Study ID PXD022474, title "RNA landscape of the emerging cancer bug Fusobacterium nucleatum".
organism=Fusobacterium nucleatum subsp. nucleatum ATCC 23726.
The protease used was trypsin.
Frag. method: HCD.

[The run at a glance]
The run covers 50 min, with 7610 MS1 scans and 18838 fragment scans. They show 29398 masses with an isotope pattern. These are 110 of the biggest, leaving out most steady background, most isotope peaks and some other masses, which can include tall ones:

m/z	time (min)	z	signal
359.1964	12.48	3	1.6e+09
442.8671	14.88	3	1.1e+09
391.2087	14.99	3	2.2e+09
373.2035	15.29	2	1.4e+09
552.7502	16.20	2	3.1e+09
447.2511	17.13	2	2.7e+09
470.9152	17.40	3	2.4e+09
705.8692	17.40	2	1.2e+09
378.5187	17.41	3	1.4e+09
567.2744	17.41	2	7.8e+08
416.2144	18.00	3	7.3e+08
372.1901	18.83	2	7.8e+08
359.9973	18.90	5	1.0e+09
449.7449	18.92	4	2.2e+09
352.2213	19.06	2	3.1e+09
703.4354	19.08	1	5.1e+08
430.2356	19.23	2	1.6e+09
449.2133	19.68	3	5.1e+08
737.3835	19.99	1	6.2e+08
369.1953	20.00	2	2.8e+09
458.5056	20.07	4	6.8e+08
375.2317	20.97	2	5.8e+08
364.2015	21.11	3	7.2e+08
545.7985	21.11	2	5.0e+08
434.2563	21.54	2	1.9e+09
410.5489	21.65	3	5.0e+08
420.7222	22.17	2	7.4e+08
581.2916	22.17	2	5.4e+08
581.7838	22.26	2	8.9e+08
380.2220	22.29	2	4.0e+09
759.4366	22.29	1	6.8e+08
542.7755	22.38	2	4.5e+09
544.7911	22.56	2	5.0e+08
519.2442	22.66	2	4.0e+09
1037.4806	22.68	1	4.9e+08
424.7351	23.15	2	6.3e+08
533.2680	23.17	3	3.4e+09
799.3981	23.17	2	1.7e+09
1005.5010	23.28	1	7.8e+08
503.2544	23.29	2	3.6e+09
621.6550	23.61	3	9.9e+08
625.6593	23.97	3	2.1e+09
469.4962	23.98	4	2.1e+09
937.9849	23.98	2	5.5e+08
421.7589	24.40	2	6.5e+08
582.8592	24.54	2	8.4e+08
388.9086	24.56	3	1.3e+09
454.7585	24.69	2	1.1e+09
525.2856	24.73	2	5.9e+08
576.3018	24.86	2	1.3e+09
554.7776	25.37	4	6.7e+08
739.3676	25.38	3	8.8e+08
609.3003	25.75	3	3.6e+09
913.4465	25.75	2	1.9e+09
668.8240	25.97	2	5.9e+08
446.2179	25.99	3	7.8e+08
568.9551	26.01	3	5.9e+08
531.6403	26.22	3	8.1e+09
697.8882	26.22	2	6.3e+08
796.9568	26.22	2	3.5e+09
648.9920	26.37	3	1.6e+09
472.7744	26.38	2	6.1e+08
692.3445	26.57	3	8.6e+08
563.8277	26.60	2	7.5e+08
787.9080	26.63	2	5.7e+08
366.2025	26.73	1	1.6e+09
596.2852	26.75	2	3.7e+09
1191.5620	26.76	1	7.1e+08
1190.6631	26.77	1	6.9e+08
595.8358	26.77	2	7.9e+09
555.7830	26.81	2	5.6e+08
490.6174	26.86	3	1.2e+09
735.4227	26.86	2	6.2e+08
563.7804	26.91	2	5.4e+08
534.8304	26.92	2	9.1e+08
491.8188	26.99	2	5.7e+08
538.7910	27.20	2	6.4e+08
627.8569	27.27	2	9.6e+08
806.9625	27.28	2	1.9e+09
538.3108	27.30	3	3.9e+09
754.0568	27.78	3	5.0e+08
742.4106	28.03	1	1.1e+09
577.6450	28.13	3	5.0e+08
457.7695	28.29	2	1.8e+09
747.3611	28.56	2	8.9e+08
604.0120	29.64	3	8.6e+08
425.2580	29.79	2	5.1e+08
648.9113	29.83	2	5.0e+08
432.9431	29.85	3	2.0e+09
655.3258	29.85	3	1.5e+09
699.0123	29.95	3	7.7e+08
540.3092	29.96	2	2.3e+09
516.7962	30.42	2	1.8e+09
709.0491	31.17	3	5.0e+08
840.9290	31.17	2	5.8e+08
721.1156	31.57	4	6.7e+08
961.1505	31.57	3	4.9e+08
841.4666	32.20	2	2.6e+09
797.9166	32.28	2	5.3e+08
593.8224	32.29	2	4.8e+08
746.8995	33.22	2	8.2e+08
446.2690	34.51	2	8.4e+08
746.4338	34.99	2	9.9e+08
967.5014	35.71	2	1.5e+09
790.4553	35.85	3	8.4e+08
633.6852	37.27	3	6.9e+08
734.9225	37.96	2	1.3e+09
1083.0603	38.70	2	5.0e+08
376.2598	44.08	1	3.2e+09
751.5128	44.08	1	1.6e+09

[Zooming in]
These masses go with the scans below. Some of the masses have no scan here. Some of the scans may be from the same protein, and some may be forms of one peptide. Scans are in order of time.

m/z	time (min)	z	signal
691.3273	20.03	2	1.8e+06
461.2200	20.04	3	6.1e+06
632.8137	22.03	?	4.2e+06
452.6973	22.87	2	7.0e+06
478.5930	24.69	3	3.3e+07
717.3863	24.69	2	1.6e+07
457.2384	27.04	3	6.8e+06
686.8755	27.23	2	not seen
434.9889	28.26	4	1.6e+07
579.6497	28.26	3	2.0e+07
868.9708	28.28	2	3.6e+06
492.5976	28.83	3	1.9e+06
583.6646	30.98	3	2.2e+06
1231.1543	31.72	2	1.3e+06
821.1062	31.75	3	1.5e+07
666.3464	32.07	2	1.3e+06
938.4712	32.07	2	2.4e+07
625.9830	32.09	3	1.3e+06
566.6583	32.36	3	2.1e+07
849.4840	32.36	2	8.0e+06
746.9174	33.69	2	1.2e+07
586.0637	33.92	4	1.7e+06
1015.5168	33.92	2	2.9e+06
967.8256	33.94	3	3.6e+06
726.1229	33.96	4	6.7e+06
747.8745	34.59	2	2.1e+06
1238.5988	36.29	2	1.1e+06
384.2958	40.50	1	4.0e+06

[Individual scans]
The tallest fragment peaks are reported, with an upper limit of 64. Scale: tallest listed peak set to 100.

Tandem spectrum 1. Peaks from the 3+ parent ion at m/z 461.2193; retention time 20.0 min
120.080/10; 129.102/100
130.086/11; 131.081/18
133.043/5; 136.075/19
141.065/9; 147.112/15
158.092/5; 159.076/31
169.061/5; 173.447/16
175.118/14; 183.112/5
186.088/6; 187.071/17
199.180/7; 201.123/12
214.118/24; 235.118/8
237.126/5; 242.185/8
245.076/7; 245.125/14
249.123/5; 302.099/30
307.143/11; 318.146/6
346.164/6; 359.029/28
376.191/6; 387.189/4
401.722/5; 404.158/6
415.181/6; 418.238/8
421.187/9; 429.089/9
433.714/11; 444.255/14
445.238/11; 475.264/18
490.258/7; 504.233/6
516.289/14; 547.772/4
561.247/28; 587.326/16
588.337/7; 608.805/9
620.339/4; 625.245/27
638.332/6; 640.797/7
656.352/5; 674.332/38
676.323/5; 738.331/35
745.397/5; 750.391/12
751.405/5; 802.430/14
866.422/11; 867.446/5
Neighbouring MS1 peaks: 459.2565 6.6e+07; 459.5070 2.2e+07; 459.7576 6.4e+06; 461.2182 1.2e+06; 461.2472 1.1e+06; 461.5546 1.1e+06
Potential peptides:
* TGEDLKLGM[Oxidation]NC[Carbamidomethyl]K: 0.99
Ions assigned:
* 129.102 = y1-H2O
* 674.332 = y6-CH4SO
* 738.331 = y6
* 159.076 = b2
* 302.099 = internal GED
* 561.247 = y5-CH4SO
* 625.245 = y5
* 131.081 = a2
* 147.112 = y1
* 866.422 = y7
* 433.714 = y7^2
* 130.086 = y1-NH3
* 307.143 = y2
* 608.805 = y11-CH4SO^2
* 141.065 = b2-H2O
* 421.187 = y3
* 490.258 = y8^2
* 640.797 = y11^2
* 415.181 = internal GEDL
* 318.146 = internal LGM[Oxidation]
* 404.158 = y3-NH3
* 133.043 = imm. C(cam)
* 547.772 = y9^2

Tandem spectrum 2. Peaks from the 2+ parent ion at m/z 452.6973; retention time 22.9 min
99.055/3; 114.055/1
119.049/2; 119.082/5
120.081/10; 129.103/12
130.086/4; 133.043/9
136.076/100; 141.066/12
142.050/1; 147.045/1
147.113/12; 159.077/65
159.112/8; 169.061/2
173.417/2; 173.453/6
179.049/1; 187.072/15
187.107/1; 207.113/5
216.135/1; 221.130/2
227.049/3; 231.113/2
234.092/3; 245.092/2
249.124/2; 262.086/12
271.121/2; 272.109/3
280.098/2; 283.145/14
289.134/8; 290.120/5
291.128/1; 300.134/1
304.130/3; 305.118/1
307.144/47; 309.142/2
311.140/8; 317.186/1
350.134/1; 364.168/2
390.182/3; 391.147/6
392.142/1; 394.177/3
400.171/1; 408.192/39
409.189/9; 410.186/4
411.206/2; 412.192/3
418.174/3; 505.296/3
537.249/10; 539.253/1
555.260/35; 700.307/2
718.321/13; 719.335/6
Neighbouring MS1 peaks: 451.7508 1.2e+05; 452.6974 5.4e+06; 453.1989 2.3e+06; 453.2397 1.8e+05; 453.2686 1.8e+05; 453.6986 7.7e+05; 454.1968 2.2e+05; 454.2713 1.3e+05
Potential peptides:
* DAYFTC[Carbamidomethyl]K: 0.99
Ions assigned:
* 136.076 = imm. Y
* 159.077 = a2
* 307.144 = y2
* 408.192 = y3
* 555.260 = y4
* 187.072 = b2
* 283.145 = internal YF-CO
* 718.321 = y5
* 129.103 = y1-H2O
* 262.086 = internal TC[Carbamidomethyl]
* 147.113 = y1
* 120.081 = imm. F
* 537.249 = y4-H2O
* 133.043 = imm. C(cam)
* 311.140 = internal YF
* 289.134 = y2-H2O
* 290.120 = y2-NH3
* 130.086 = y1-NH3
* 234.092 = internal TC[Carbamidomethyl]-CO
* 390.182 = y3-H2O
* 221.130 = internal FT-CO
* 700.307 = y5-H2O
* 249.124 = internal FT
* 231.113 = internal FT-H2O
* 169.061 = b2-H2O
* 350.134 = b3

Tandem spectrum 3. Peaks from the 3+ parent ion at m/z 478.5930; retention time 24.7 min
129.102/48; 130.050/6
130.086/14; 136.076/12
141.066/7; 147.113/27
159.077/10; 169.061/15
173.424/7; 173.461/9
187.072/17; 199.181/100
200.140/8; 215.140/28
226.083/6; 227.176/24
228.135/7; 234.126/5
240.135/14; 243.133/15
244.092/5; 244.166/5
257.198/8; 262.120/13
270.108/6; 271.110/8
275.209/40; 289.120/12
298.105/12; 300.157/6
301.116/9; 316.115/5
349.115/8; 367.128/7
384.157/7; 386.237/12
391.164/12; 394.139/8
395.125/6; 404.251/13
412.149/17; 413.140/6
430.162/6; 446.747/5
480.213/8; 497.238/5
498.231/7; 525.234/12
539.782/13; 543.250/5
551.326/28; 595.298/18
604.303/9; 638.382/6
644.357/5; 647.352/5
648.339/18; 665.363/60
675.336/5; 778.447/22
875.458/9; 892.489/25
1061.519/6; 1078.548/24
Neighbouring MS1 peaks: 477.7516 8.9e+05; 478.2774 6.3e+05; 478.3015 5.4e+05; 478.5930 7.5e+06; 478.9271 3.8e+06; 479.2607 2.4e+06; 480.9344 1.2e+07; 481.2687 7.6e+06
Potential peptides:
* LLEGENINFEKK: 0.99
Ions assigned:
* 199.181 = a2
* 665.363 = y5
* 129.102 = y1-H2O
* 275.209 = y2
* 551.326 = y4
* 215.140 = internal LE-CO
* 147.113 = y1
* 892.489 = y7
* 1078.548 = y9
* 227.176 = b2
* 778.447 = y6
* 595.298 = y10-H2O^2
* 648.339 = y5-NH3
* 187.072 = internal EG
* 169.061 = internal EG-H2O
* 243.133 = internal LE
* 130.086 = y1-NH3
* 262.120 = internal NF
* 539.782 = y9^2
* 404.251 = y3
* 391.164 = internal NFE
* 298.105 = internal EGE-H2O
* 386.237 = y3-H2O
* 159.077 = internal EG-CO
* 301.116 = internal GEN
* 604.303 = y10^2
* 875.458 = y7-NH3
* 200.140 = internal NI-CO
* 257.198 = y2-H2O
* 228.135 = internal NI
* 300.157 = internal LEG
* 226.083 = internal EN-H2O
* 1061.519 = y9-NH3
* 234.126 = internal NF-CO
* 316.115 = internal EGE
* 647.352 = y5-H2O
* 446.747 = y7^2
* 244.092 = internal EN

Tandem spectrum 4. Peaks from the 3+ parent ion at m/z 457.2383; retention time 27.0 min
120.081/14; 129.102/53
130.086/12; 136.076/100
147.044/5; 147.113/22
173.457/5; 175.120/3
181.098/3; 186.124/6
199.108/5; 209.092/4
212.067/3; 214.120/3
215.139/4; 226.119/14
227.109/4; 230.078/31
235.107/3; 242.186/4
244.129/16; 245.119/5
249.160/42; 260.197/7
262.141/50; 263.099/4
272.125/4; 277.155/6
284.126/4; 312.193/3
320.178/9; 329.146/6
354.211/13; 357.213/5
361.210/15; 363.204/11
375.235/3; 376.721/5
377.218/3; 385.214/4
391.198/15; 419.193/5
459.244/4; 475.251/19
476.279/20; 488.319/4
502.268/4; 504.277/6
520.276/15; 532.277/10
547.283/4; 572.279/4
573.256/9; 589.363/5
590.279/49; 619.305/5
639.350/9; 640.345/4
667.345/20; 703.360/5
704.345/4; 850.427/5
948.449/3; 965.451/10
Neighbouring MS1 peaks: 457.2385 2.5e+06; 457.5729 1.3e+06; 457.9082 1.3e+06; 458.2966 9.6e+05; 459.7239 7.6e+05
Potential peptides:
* YIKDFIDNVDK: 0.99
Ions assigned:
* 136.076 = imm. Y
* 129.102 = y1-H2O
* 262.141 = y2
* 590.279 = y5
* 249.160 = a2
* 230.078 = internal DN
* 147.113 = y1
* 667.345 = b5
* 475.251 = y4
* 244.129 = y2-H2O
* 520.276 = b4
* 361.210 = y3
* 391.198 = internal KDF
* 120.081 = imm. F
* 130.086 = y1-NH3
* 965.451 = y8
* 639.350 = a5
* 573.256 = y5-NH3
* 329.146 = internal DNV
* 277.155 = b2
* 186.124 = internal NV-CO
* 850.427 = y7
* 357.213 = internal IKD
* 703.360 = y6
* 242.186 = internal IK
* 502.268 = b4-H2O
* 572.279 = y5-H2O
* 547.283 = y9^2
* 214.120 = internal NV
* 948.449 = y8-NH3

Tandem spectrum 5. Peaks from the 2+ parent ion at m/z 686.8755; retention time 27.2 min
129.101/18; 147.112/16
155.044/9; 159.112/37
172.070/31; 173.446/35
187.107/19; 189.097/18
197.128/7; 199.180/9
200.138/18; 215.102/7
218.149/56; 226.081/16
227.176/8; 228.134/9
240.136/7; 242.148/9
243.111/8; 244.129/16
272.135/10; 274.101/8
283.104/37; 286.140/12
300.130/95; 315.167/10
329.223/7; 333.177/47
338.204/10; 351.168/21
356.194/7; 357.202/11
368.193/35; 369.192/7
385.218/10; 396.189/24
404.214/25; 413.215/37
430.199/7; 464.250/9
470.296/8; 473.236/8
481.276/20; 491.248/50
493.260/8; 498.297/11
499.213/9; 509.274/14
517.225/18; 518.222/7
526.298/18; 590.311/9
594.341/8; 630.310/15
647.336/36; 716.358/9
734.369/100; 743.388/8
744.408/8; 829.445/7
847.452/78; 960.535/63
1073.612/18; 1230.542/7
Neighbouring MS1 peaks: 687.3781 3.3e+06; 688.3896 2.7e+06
Potential peptides:
* GNQLLISGVSAN[Deamidated]AK: 0.99
Ions assigned:
* 734.369 = y8
* 300.130 = b3
* 847.452 = y9
* 960.535 = y10
* 218.149 = y2
* 491.248 = y5
* 333.177 = y3
* 283.104 = b3-NH3
* 159.112 = internal VS-CO
* 413.215 = b4
* 647.336 = y7
* 172.070 = b2
* 404.214 = y4
* 396.189 = b4-NH3
* 187.107 = internal VS
* 526.298 = b5
* 129.101 = y1-H2O
* 200.138 = y2-H2O
* 1073.612 = y11
* 244.129 = internal SGV
* 147.112 = y1
* 630.310 = y7-NH3
* 509.274 = b5-NH3
* 385.218 = a4
* 315.167 = y7-H2O^2
* 272.135 = a3
* 242.148 = internal QL
* 590.311 = y6
* 199.180 = internal LL-CO
* 716.358 = y8-H2O
* 155.044 = b2-NH3
* 227.176 = internal LL
* 274.101 = internal SAN[Deamidated]
* 243.111 = internal NQ
* 473.236 = y5-H2O
* 356.194 = internal NQL
* 829.445 = y9-H2O

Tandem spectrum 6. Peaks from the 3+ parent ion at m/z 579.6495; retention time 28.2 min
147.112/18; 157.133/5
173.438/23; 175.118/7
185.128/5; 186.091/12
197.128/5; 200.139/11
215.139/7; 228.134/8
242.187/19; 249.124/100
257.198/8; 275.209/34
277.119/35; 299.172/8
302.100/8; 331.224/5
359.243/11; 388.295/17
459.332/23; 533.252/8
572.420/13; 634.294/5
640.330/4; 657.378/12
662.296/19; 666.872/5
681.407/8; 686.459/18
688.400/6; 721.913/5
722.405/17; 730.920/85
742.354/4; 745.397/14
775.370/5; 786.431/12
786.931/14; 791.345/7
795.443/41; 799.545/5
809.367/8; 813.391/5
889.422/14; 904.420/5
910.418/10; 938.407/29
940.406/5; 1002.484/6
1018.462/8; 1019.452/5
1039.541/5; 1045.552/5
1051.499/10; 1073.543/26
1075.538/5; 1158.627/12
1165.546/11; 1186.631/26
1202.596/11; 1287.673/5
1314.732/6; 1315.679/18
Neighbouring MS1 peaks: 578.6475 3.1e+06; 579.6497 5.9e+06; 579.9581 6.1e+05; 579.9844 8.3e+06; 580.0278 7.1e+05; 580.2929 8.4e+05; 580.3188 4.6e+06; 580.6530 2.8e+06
Potential peptides:
* FEFNRDELNLALKK: 0.99
Ions assigned:
* 249.124 = a2
* 730.920 = y12^2
* 795.443 = y13^2
* 277.119 = b2
* 275.209 = y2
* 938.407 = b7
* 459.332 = y4
* 242.187 = internal LK
* 147.112 = y1
* 686.459 = y6
* 388.295 = y3
* 722.405 = y12-NH3^2
* 786.931 = y13-NH3^2
* 572.420 = y5
* 657.378 = y11^2
* 786.431 = y13-H2O^2
* 200.139 = internal LN-CO
* 1165.546 = b9
* 1051.499 = b8
* 910.418 = a7
* 228.134 = internal LN
* 299.172 = internal NLA
* 809.367 = b6
* 257.198 = y2-H2O
* 533.252 = internal FNRD
* 791.345 = b6-H2O
* 799.545 = y7
* 721.913 = y12-H2O^2

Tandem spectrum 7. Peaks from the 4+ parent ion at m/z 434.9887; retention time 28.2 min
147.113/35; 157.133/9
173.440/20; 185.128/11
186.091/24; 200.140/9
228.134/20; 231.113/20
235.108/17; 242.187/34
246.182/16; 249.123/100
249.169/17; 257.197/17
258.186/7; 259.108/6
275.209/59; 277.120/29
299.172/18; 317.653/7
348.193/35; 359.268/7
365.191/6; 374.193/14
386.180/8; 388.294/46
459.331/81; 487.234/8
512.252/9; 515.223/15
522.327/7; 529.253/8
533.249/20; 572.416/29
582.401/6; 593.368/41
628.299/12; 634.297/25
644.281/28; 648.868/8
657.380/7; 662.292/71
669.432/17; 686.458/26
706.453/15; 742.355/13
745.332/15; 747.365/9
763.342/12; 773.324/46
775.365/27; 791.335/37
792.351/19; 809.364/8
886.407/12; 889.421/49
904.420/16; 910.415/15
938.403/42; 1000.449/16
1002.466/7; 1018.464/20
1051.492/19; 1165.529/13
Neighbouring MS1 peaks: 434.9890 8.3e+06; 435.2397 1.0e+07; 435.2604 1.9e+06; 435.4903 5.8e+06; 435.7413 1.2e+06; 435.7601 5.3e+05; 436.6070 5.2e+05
The same neutral mass as scan 6, at another charge and at about the same time. The peaks in common include scan 6's b9, y1, y2, y3, y4, y5, y6 and y11^2.
Potential peptides:
* FEFNRDELNLALKK: 0.99
Ions assigned:
* 249.123 = a2
* 459.331 = y4
* 275.209 = y2
* 388.294 = y3
* 938.403 = b7
* 147.113 = y1
* 242.187 = internal LK
* 277.120 = b2
* 572.416 = y5
* 686.458 = y6
* 533.249 = internal FNRD
* 228.134 = internal LN
* 1051.492 = b8
* 299.172 = internal NLA
* 257.197 = y2-H2O
* 669.432 = y6-NH3
* 515.223 = internal NRDE
* 910.415 = a7
* 1165.529 = b9
* 185.128 = internal LA
* 200.140 = internal LN-CO
* 157.133 = internal LA-CO
* 648.868 = y11-NH3^2
* 386.180 = internal NRD
* 809.364 = b6
* 657.380 = y11^2
* 259.108 = b2-H2O

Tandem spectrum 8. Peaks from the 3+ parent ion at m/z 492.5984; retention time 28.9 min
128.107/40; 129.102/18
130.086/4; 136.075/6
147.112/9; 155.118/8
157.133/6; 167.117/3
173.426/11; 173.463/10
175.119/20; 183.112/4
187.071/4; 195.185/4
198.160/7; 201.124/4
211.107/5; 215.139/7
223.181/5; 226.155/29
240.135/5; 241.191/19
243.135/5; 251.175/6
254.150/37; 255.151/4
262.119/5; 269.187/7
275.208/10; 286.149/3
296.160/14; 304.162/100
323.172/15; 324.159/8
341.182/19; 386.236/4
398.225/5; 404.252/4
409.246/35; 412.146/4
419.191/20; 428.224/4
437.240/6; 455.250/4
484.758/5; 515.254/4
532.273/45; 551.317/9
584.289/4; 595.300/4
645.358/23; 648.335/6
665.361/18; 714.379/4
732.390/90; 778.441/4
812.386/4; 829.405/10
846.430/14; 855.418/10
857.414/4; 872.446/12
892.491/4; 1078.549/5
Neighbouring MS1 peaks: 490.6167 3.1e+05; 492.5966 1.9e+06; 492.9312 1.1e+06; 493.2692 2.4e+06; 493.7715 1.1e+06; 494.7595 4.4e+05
Compared with scan 3, this peptide measures about 42.02 Da heavier. Shared peaks include scan 3's y1, y2, y3, y4, y5, y6, y7 and y9. Shifted by that mass: that scan's b2 to 269.187.
Potential peptides:
* [Acetyl]-LLEGENINFEKK: 0.90
Ions assigned:
* 128.107 = a1
* 241.191 = a2
* 129.102 = y1-H2O
* 665.361 = y5
* 275.208 = y2
* 551.317 = y4
* 147.112 = y1
* 269.187 = b2
* 648.335 = y5-NH3
* 437.240 = b4-H2O
* 251.175 = b2-H2O
* 1078.549 = y9
* 398.225 = b3
* 892.491 = y7
* 130.086 = y1-NH3
* 584.289 = b5
* 386.236 = y3-H2O
* 455.250 = b4
* 595.300 = y10-H2O^2
* 404.252 = y3
* 778.441 = y6

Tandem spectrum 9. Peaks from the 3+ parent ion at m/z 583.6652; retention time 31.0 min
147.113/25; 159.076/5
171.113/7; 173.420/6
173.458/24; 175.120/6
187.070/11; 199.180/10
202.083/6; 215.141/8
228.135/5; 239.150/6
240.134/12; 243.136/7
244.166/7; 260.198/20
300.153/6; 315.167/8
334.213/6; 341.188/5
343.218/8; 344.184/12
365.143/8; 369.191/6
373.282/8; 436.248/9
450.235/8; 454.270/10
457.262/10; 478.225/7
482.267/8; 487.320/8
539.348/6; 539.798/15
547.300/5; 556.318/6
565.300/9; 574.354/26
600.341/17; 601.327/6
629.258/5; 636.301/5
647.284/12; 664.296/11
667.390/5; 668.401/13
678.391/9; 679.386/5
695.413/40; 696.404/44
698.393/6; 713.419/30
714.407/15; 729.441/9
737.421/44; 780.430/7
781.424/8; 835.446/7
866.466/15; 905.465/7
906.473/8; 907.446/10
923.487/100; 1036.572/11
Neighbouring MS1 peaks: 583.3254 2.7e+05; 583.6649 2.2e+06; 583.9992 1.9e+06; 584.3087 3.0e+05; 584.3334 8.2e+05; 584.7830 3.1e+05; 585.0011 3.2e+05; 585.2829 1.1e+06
Potential peptides:
* QKTIEIIGEYSNILK: 0.99
Ions assigned:
* 923.487 = y8
* 696.404 = y12^2
* 737.421 = y6
* 695.413 = b6-H2O
* 713.419 = b6
* 574.354 = y5
* 147.113 = y1
* 260.198 = y2
* 600.341 = b5
* 866.466 = y7
* 344.184 = internal TIE
* 240.134 = b2-NH3
* 187.070 = internal GE
* 1036.572 = y9
* 454.270 = b4-NH3
* 373.282 = y3
* 906.473 = y8-NH3
* 315.167 = internal SNI
* 215.141 = internal TI
* 487.320 = y4
* 905.465 = y8-H2O
* 244.166 = y4^2
* 171.113 = internal IG
* 243.136 = internal IE
* 239.150 = b2-H2O
* 202.083 = internal SN
* 300.153 = internal IGE
* 341.188 = b3-NH3
* 159.076 = internal GE-CO
* 228.135 = internal NI

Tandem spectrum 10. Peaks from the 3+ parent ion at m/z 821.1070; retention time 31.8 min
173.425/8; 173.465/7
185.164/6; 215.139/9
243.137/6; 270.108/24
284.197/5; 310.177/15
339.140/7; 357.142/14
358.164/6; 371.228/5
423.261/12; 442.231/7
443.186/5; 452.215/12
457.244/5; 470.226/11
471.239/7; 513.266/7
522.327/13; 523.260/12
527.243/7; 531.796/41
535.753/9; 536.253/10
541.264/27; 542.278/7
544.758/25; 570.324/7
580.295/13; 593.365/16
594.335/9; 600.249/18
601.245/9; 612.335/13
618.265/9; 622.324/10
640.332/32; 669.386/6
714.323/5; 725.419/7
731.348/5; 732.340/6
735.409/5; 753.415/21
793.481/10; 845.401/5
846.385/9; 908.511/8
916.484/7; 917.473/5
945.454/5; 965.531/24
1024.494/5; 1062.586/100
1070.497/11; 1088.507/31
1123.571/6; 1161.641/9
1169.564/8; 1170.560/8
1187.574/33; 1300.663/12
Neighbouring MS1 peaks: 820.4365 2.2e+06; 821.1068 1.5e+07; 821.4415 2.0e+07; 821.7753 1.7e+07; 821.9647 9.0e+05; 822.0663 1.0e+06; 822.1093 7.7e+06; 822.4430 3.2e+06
Potential peptides:
* ELNNM[Oxidation]INKDVLVPGDSIAVLYK: 0.99
Ions assigned:
* 1062.586 = y10
* 531.796 = y10^2
* 1187.574 = b10
* 1088.507 = b9
* 541.264 = internal PGDSIA
* 544.758 = b9^2
* 965.531 = y9
* 270.108 = internal PGD
* 600.249 = b5-H2O
* 593.365 = y5
* 310.177 = y2
* 357.142 = internal PGDS
* 522.327 = y4
* 1300.663 = b11
* 423.261 = y3
* 470.226 = internal PGDSI
* 1070.497 = b9-H2O
* 536.253 = b9-NH3^2
* 793.481 = y7
* 215.139 = a2
* 618.265 = b5
* 1161.641 = y11
* 535.753 = b9-H2O^2
* 908.511 = y8
* 1170.560 = b10-NH3
* 1169.564 = b10-H2O
* 243.137 = b2
* 1123.571 = b10-CH4SO
* 371.228 = internal SIAV
* 731.348 = b6
* 714.323 = b6-NH3
* 457.244 = internal NKDV
* 284.197 = internal IAV

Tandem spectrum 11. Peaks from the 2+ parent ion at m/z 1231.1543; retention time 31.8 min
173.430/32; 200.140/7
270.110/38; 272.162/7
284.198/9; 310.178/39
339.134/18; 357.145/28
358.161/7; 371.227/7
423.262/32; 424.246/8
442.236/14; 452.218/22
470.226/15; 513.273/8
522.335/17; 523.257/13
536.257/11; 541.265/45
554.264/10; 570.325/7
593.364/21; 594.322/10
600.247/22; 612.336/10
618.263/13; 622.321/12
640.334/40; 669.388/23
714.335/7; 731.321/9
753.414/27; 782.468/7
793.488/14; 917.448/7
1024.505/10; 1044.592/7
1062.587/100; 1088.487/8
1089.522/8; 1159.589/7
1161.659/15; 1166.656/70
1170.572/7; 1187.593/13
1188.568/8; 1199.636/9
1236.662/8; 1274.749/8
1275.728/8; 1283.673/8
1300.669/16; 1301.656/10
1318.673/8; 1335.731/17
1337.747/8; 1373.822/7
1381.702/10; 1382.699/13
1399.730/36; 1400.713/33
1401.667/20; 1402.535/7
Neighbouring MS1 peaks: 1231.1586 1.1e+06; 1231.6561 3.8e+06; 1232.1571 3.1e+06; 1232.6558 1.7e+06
The same neutral mass as scan 10, in a different charge state and at about the same time. Shared peaks include scan 10's b11, y2, y3, y4, y5, y7, y10 and y11.
Potential peptides:
* ELNNM[Oxidation]INKDVLVPGDSIAVLYK: 0.90
Ions assigned:
* 1062.587 = y10
* 1166.656 = y21^2
* 541.265 = internal PGDSIA
* 310.178 = y2
* 270.110 = internal PGD
* 1399.730 = b12
* 423.262 = y3
* 357.145 = internal PGDS
* 600.247 = b5-H2O
* 593.364 = y5
* 1335.731 = b12-CH4SO
* 522.335 = y4
* 1300.669 = b11
* 470.226 = internal PGDSI
* 1161.659 = y11
* 793.488 = y7
* 1187.593 = b10
* 618.263 = b5
* 1382.699 = b12-NH3
* 1381.702 = b12-H2O
* 554.264 = b5-CH4SO
* 284.198 = internal IAV
* 1274.749 = y12
* 1236.662 = b11-CH4SO
* 1373.822 = y13
* 272.162 = internal SIA
* 1159.589 = a10
* 1044.592 = y10-H2O
* 1170.572 = b10-NH3

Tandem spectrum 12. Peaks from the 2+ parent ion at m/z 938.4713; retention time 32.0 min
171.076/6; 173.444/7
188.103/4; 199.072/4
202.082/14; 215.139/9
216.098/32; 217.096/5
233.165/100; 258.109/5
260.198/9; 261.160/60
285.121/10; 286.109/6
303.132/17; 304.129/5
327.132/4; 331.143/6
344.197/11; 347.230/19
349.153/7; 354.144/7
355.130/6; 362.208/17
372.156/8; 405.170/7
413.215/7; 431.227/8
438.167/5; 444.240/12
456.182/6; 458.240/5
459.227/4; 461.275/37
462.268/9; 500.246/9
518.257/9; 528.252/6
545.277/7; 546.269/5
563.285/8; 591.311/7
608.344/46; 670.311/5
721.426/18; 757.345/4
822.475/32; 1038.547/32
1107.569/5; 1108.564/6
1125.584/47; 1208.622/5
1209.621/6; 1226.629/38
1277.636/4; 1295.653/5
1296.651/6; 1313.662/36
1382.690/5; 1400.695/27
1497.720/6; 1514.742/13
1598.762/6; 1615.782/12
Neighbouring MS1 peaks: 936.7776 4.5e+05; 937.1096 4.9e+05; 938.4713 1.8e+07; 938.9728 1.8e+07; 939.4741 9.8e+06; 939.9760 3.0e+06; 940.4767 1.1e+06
Potential peptides:
* FLTNSSTSTDTLFNSIK: 0.99
Ions assigned:
* 233.165 = a2
* 261.160 = b2
* 1125.584 = y10
* 608.344 = y5
* 1226.629 = y11
* 461.275 = y4
* 1313.662 = y12
* 822.475 = y7
* 216.098 = internal TN
* 1038.547 = y9
* 1400.695 = y13
* 347.230 = y3
* 721.426 = y6
* 362.208 = b3
* 303.132 = internal TNS
* 202.082 = internal NS
* 1514.742 = y14
* 1615.782 = y15
* 344.197 = b3-H2O
* 285.121 = internal TNS-H2O
* 215.139 = internal LT
* 260.198 = y2
* 563.285 = b5
* 545.277 = b5-H2O
* 349.153 = internal FNS
* 591.311 = y5-NH3
* 1497.720 = y14-NH3
* 331.143 = internal FNS-H2O
* 1108.564 = y10-NH3
* 1209.621 = y11-H2O 13C
* 1296.651 = y12-H2O 13C
* 458.240 = b4-H2O
* 1107.569 = y10-H2O
* 1208.622 = y11-H2O
* 1382.690 = y13-H2O
* 1295.653 = y12-H2O
* 459.227 = b4-NH3
* 188.103 = internal TN-CO

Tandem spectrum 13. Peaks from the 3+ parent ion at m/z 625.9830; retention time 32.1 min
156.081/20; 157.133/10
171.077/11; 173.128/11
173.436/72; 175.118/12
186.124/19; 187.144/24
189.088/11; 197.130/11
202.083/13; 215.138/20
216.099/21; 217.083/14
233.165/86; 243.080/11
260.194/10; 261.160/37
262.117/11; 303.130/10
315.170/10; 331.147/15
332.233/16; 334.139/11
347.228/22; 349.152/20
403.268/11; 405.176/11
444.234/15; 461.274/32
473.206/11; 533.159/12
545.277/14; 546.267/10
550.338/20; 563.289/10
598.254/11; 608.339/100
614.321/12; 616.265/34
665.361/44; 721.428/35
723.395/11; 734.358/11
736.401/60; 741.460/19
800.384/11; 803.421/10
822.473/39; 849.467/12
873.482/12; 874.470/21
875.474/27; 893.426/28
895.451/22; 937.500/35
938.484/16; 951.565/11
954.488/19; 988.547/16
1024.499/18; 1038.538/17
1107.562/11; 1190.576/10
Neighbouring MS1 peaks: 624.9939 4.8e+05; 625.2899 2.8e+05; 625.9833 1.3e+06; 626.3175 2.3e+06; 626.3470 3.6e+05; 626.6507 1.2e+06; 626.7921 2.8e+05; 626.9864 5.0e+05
Same neutral mass as scan 12, at another charge and at about the same time. Recurring here: that scan's b5, y2, y3, y4, y5, y6, y7 and y9.
Potential peptides:
* FLTNSSTSTDTLFNSIK: 0.99
Ions assigned:
* 608.339 = y5
* 233.165 = a2
* 822.473 = y7
* 261.160 = b2
* 937.500 = y8
* 721.428 = y6
* 461.274 = y4
* 347.228 = y3
* 349.152 = internal FNS
* 1038.538 = y9
* 545.277 = b5-H2O
* 1107.562 = y10-H2O
* 260.194 = y2
* 303.130 = internal TNS
* 563.289 = b5

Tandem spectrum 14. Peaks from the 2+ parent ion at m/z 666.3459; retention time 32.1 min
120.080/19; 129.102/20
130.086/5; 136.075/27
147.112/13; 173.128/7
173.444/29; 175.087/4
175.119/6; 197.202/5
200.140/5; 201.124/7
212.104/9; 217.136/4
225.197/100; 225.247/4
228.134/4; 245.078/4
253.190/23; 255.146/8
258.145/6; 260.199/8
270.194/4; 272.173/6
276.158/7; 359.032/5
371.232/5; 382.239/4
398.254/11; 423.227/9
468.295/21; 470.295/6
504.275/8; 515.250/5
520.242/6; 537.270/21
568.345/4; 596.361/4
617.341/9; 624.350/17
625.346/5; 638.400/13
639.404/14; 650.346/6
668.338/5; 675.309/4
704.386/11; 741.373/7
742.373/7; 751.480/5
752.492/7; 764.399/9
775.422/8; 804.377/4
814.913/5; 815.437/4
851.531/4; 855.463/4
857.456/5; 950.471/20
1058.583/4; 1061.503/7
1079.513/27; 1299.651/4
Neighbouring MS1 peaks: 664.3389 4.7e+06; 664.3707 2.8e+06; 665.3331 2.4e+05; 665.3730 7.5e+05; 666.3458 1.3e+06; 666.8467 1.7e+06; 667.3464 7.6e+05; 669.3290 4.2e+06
Potential peptides:
* [Delta:H(2)C(2)]-LLEGENINFEK: 0.80
* another sequence or form: 0.20
Ions assigned:
* 225.197 = a2
* 1079.513 = y9
* 253.190 = b2
* 537.270 = y4
* 129.102 = y1-H2O
* 950.471 = y8
* 120.080 = imm. F
* 147.112 = y1
* 423.227 = y3
* 764.399 = y6
* 276.158 = y2
* 1061.503 = y9-H2O
* 258.145 = y2-H2O
* 520.242 = y4-NH3
* 650.346 = y5
* 130.086 = y1-NH3
* 200.140 = internal NI-CO
* 228.134 = internal NI
* 382.239 = b3

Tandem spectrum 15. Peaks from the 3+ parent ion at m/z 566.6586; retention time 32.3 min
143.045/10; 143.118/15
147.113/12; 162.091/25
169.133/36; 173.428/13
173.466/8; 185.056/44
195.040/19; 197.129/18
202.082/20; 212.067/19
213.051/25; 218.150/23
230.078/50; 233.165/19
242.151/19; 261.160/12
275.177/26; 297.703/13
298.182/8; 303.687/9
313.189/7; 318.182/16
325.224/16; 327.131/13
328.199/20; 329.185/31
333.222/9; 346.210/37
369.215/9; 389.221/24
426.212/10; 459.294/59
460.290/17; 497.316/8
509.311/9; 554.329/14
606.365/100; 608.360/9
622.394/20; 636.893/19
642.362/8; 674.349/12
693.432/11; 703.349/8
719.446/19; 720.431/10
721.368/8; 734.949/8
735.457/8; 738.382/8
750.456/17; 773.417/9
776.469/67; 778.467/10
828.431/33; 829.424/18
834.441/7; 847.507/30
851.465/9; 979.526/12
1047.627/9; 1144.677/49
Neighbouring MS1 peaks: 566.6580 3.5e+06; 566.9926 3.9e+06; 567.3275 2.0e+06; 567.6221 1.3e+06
Potential peptides:
* DNPVKPSLAGLFIQAK: 0.99
Ions assigned:
* 606.365 = y5
* 776.469 = y7
* 459.294 = y4
* 230.078 = b2
* 1144.677 = y11
* 346.210 = y3
* 169.133 = internal PV-CO
* 329.185 = y3-NH3
* 847.507 = y8
* 213.051 = b2-NH3
* 389.221 = internal FIQ
* 218.150 = y2
* 328.199 = y3-H2O
* 622.394 = internal PVKPSL
* 202.082 = a2
* 233.165 = internal LF-CO
* 719.446 = y6
* 212.067 = b2-H2O
* 636.893 = y12^2
* 242.151 = internal IQ
* 197.129 = internal PV
* 325.224 = internal PVK
* 318.182 = internal GLF
* 327.131 = b3
* 979.526 = b10
* 147.113 = y1
* 261.160 = internal LF
* 369.215 = internal PSLA
* 509.311 = internal PVKPS
* 851.465 = b8
* 303.687 = y5^2
* 1047.627 = y10
* 738.382 = b7
* 735.457 = y14^2 13C
* 734.949 = y14^2
* 313.189 = internal KPS
* 834.441 = b8-NH3

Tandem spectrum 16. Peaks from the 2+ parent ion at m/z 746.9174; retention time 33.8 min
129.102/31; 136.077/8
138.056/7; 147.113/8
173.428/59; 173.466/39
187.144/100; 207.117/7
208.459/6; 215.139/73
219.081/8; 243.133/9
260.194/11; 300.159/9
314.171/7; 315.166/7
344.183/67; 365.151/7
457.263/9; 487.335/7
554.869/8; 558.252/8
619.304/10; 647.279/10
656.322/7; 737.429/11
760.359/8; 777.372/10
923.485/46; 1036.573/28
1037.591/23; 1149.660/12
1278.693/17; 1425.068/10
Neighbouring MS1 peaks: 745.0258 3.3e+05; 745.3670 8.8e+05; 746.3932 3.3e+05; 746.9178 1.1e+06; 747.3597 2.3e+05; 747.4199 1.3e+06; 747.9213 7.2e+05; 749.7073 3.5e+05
Relative to scan 9, the neutral mass is about 256.15 Da lighter. The peaks in common include that scan's y1, y2, y6, y8 and y9. Moved by the same mass: scan 9's b5 to 344.183 (b3 here), b6 to 457.263 (b4 here).
Potential peptides:
* TIEIIGEYSNILK: 0.99
Ions assigned:
* 187.144 = a2
* 215.139 = b2
* 344.183 = b3
* 923.485 = y8
* 129.102 = y1-H2O
* 1036.573 = y9
* 1278.693 = y11
* 1149.660 = y10
* 260.194 = y2
* 737.429 = y6
* 243.133 = internal IE
* 457.263 = b4
* 147.113 = y1
* 136.077 = imm. Y
* 315.166 = internal SNI

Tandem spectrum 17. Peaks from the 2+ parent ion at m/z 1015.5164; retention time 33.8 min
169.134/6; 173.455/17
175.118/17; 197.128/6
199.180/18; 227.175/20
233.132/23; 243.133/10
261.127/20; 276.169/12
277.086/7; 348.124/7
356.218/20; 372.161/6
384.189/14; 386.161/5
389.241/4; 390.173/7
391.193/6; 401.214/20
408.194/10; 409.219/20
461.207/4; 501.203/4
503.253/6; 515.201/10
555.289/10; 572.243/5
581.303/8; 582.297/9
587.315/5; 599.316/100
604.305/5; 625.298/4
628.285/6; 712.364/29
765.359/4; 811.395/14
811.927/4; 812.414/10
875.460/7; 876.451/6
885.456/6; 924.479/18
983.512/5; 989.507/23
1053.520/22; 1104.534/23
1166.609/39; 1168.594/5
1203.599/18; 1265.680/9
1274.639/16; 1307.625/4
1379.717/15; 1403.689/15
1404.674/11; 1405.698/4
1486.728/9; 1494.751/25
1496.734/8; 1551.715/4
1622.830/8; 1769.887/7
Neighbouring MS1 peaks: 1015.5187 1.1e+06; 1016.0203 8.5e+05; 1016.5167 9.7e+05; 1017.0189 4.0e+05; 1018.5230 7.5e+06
Potential peptides:
* M[Oxidation]IFKDNVLELVSTDSFR: 0.99
Ions assigned:
* 1166.609 = y10
* 1494.751 = y13
* 233.132 = a2
* 1053.520 = y9
* 261.127 = b2
* 409.219 = y3
* 356.218 = internal LEL
* 924.479 = y8
* 175.118 = y1
* 1379.717 = y12
* 811.395 = y7
* 408.194 = b3
* 1265.680 = y11
* 1622.830 = y14
* 1769.887 = y15
* 197.128 = b2-CH4SO
* 876.451 = y15-H2O^2
* 885.456 = y15^2
* 587.315 = b5-CH4SO
* 983.512 = parent-CH4SO^2
* 625.298 = y5
* 811.927 = y14^2
* 765.359 = b6

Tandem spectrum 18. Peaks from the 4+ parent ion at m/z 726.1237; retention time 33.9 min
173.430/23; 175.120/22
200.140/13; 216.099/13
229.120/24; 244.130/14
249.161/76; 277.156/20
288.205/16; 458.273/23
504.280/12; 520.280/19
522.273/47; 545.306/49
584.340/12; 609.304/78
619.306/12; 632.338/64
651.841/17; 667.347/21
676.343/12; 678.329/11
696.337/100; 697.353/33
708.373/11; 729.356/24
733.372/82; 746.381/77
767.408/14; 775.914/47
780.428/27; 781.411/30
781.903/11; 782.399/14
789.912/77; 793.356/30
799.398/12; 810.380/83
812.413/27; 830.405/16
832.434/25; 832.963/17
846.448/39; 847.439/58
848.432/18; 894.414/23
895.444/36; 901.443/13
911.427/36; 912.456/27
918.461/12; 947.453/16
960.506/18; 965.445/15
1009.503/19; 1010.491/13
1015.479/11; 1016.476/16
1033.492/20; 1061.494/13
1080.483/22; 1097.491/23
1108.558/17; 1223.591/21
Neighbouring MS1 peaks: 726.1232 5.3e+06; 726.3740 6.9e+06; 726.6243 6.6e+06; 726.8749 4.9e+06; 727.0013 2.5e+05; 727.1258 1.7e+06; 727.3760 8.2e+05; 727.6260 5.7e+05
Against scan 4, the neutral mass is about 1531.77 Da heavier. Shared peaks include scan 4's b2, b4 and b5.
Potential peptides:
* YIKDFIDNVDKNIIIDATNSSSM[Oxidation]LR: 0.99
Ions assigned:
* 696.337 = y6
* 810.380 = y7
* 733.372 = b12^2
* 609.304 = y5
* 746.381 = y7-CH4SO
* 789.912 = b13^2
* 249.161 = a2
* 632.338 = y6-CH4SO
* 545.306 = y5-CH4SO
* 522.273 = y4
* 846.448 = b14^2
* 895.444 = b7
* 911.427 = y8
* 793.356 = y7-NH3
* 781.411 = b13-NH3^2
* 780.428 = b6
* 229.120 = internal ID
* 894.414 = y8-NH3
* 458.273 = y4-CH4SO
* 1097.491 = y10
* 175.120 = y1
* 1080.483 = y10-NH3
* 667.347 = b5
* 1223.591 = b10
* 1033.492 = y10-CH4SO
* 277.156 = b2
* 520.280 = b4
* 1009.503 = b8
* 960.506 = b16^2
* 1108.558 = b9
* 288.205 = y2
* 965.445 = y9-NH3
* 244.130 = internal KD
* 216.099 = internal TN
* 504.280 = internal IKDF
* 676.343 = b11^2
* 918.461 = y9-CH4SO
* 678.329 = y6-H2O

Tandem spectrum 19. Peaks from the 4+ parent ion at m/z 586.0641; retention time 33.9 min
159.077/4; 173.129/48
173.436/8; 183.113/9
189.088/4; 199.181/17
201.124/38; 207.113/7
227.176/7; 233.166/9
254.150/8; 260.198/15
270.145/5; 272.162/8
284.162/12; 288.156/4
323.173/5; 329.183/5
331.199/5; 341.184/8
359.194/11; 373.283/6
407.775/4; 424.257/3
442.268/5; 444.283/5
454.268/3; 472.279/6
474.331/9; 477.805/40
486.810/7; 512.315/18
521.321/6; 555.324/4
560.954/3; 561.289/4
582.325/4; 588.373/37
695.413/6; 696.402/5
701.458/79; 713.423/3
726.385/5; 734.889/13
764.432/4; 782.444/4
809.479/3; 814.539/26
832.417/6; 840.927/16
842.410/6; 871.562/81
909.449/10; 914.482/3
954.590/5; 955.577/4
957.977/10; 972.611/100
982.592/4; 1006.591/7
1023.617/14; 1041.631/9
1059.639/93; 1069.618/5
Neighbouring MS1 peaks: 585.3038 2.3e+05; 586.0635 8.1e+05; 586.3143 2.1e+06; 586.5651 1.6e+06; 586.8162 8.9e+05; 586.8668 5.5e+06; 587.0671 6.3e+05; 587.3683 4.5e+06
Potential peptides:
* LLSLSFPDFRPLINNTNHDK: 0.60
* another sequence or form: 0.40
Ions assigned:
* 199.181 = a2
* 840.927 = y14^2
* 734.889 = y12^2
* 957.977 = y16^2
* 227.176 = b2
* 832.417 = y14-NH3^2
* 561.289 = y14^3 13C
* 560.954 = y14^3
Probably co-isolated: ISTGLLNTILK (2+), giving b2 201.124, y2 260.198, b4 359.194, y3 373.283, b5 472.279, y4 474.331, y5 588.373, y6 701.458, y7 814.539, y8 871.562, y9 972.611, y10 1059.639

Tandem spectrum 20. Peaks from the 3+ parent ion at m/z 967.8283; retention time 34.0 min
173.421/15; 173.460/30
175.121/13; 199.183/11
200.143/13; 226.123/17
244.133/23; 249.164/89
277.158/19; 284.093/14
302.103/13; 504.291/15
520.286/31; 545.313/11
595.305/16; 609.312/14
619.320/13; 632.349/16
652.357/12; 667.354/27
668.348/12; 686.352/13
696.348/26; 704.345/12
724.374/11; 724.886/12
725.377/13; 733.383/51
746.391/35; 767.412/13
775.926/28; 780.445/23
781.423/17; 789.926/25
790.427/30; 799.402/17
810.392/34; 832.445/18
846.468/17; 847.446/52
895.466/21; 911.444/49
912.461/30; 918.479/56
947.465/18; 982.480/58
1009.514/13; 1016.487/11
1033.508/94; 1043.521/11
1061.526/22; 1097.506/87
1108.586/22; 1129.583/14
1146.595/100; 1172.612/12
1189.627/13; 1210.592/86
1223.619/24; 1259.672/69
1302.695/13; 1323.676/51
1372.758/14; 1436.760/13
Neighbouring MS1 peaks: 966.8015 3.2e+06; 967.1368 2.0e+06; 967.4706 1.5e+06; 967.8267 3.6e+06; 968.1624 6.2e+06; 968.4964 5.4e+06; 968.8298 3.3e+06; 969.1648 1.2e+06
Same neutral mass as scan 18, at another charge and at about the same time. Recurring here: that scan's b12^2, b13^2, y1, y5, y6, y7, y8 and y10.
Potential peptides:
* YIKDFIDNVDKNIIIDATNSSSM[Oxidation]LR: 0.99
Ions assigned:
* 1146.595 = y11-CH4SO
* 1033.508 = y10-CH4SO
* 249.164 = a2
* 1097.506 = y10
* 1210.592 = y11
* 1259.672 = y12-CH4SO
* 982.480 = y9
* 918.479 = y9-CH4SO
* 847.446 = y8-CH4SO
* 733.383 = b12^2
* 1323.676 = y12
* 911.444 = y8
* 746.391 = y7-CH4SO
* 810.392 = y7
* 520.286 = b4
* 790.427 = b13^2 13C
* 667.354 = b5
* 696.348 = y6
* 789.926 = b13^2
* 1223.619 = b10
* 244.133 = internal KD
* 780.445 = b6
* 1061.526 = y19^2
* 1108.586 = b9
* 895.466 = b7
* 277.158 = b2
* 846.468 = b14^2
* 781.423 = b13-NH3^2
* 632.349 = y6-CH4SO
* 504.291 = internal IKDF
* 1372.758 = y13-CH4SO
* 609.312 = y5
* 1009.514 = b8
* 175.121 = y1
* 1436.760 = y13
* 545.313 = y5-CH4SO
* 724.374 = b12-H2O^2

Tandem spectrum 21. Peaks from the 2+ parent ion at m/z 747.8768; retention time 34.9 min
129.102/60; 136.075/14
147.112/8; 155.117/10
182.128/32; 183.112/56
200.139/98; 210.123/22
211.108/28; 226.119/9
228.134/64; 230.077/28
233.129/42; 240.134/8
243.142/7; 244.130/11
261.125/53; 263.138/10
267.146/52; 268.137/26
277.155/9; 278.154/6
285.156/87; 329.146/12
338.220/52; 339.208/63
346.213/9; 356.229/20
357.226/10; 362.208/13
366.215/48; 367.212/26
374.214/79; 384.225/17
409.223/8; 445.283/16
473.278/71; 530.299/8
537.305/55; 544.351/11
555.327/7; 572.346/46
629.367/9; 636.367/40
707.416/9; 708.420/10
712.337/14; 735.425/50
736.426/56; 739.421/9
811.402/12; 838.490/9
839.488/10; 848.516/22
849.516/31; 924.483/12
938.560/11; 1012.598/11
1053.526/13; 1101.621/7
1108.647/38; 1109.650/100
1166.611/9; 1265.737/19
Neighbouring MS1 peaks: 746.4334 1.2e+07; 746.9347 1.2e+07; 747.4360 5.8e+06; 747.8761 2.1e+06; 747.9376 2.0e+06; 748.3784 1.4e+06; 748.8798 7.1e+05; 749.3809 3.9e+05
Relative to scan 17, this peptide measures about 535.28 Da lighter. The peaks in common include that scan's y3, y7, y8, y9 and y10. Moved by the same mass: that scan's b6 to 230.077 (b2 here).
Potential peptides:
* DNVLELVSTDSFR: 0.90
Ions assigned:
* 230.077 = b2
* 712.337 = y6
* 1053.526 = y9
* 329.146 = b3
* 924.483 = y8
* 811.402 = y7
* 1166.611 = y10
* 409.223 = y3
Probably co-isolated: QVGVPYIVVYLNK (2+), giving y1 147.112, b2 228.134, b3 285.156, b4 384.225, y4 537.305, y9 1108.647

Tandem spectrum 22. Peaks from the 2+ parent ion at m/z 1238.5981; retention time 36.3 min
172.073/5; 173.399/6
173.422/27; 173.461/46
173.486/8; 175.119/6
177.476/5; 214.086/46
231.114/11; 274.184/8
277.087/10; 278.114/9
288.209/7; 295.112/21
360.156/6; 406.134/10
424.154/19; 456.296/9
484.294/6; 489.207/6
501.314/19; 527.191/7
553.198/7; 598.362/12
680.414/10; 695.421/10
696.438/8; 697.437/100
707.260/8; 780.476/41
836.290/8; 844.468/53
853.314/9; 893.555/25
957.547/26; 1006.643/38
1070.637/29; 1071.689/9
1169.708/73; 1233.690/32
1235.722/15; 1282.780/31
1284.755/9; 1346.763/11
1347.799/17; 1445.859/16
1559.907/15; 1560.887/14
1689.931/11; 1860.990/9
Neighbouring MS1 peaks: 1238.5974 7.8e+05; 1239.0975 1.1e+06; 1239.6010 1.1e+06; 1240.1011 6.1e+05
Potential peptides:
* FM[Oxidation]EEGNENYIYLIM[Oxidation]PVNIRV: 0.99
Ions assigned:
* 697.437 = y6
* 1169.708 = y10-CH4SO
* 844.468 = y7
* 780.476 = y7-CH4SO
* 1006.643 = y9-CH4SO
* 1233.690 = y10
* 1282.780 = y11-CH4SO
* 1070.637 = y9
* 957.547 = y8
* 893.555 = y8-CH4SO
* 295.112 = b2
* 501.314 = y4
* 424.154 = b3
* 1346.763 = y11
* 231.114 = b2-CH4SO
* 680.414 = y6-NH3
* 853.314 = b7
* 836.290 = b7-NH3
* 274.184 = y2
* 553.198 = b4
* 360.156 = b3-CH4SO
* 484.294 = y4-NH3

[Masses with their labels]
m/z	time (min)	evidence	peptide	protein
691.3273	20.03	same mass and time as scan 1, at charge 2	TGEDLKLGM[Oxidation]NC[Carbamidomethyl]K	dnaN
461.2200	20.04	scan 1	TGEDLKLGM[Oxidation]NC[Carbamidomethyl]K	dnaN
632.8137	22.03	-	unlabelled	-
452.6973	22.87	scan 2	DAYFTC[Carbamidomethyl]K	dnaN
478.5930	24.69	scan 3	LLEGENINFEKK	dnaN
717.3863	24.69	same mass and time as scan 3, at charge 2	LLEGENINFEKK	dnaN
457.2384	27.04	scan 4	YIKDFIDNVDK	dnaN
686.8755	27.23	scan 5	GNQLLISGVSAN[Deamidated]AK	dnaN
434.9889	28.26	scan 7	FEFNRDELNLALKK	dnaN
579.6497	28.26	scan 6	FEFNRDELNLALKK	dnaN
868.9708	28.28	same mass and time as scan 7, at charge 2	FEFNRDELNLALKK	dnaN
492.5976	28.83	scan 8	[Acetyl]-LLEGENINFEKK	dnaN
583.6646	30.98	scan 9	QKTIEIIGEYSNILK	dnaN
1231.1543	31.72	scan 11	ELNNM[Oxidation]INKDVLVPGDSIAVLYK	dnaN
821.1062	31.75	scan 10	ELNNM[Oxidation]INKDVLVPGDSIAVLYK	dnaN
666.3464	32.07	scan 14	[Delta:H(2)C(2)]-LLEGENINFEK (uncertain)	dnaN, if the peptide is right
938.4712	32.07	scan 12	FLTNSSTSTDTLFNSIK	dnaN
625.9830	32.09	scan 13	FLTNSSTSTDTLFNSIK	dnaN
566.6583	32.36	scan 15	DNPVKPSLAGLFIQAK	dnaN
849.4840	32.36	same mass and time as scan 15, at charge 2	DNPVKPSLAGLFIQAK	dnaN
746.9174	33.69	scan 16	TIEIIGEYSNILK	dnaN
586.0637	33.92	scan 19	LLSLSFPDFRPLINNTNHDK (uncertain)	dnaN, if the peptide is right
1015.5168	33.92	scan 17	M[Oxidation]IFKDNVLELVSTDSFR	dnaN
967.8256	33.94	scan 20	YIKDFIDNVDKNIIIDATNSSSM[Oxidation]LR	dnaN
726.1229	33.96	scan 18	YIKDFIDNVDKNIIIDATNSSSM[Oxidation]LR	dnaN
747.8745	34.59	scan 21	DNVLELVSTDSFR	dnaN
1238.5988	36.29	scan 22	FM[Oxidation]EEGNENYIYLIM[Oxidation]PVNIRV	dnaN
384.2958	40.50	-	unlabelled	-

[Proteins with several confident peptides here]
- Scans 1, 2, 3, 4, 5, 6, 7, 8, 9, 10, 11, 12, 13, 15, 16, 17, 18, 20, 21 and 22: 15 peptides of DNA polymerase III, beta subunit (dnaN, D5RAM5). These scans cover residues 8-38, 80-91, 138-171, 178-199, 223-229, 251-264, 285-298 and 308-364 of its 364 residues. Scans 14 and 19 may belong here too.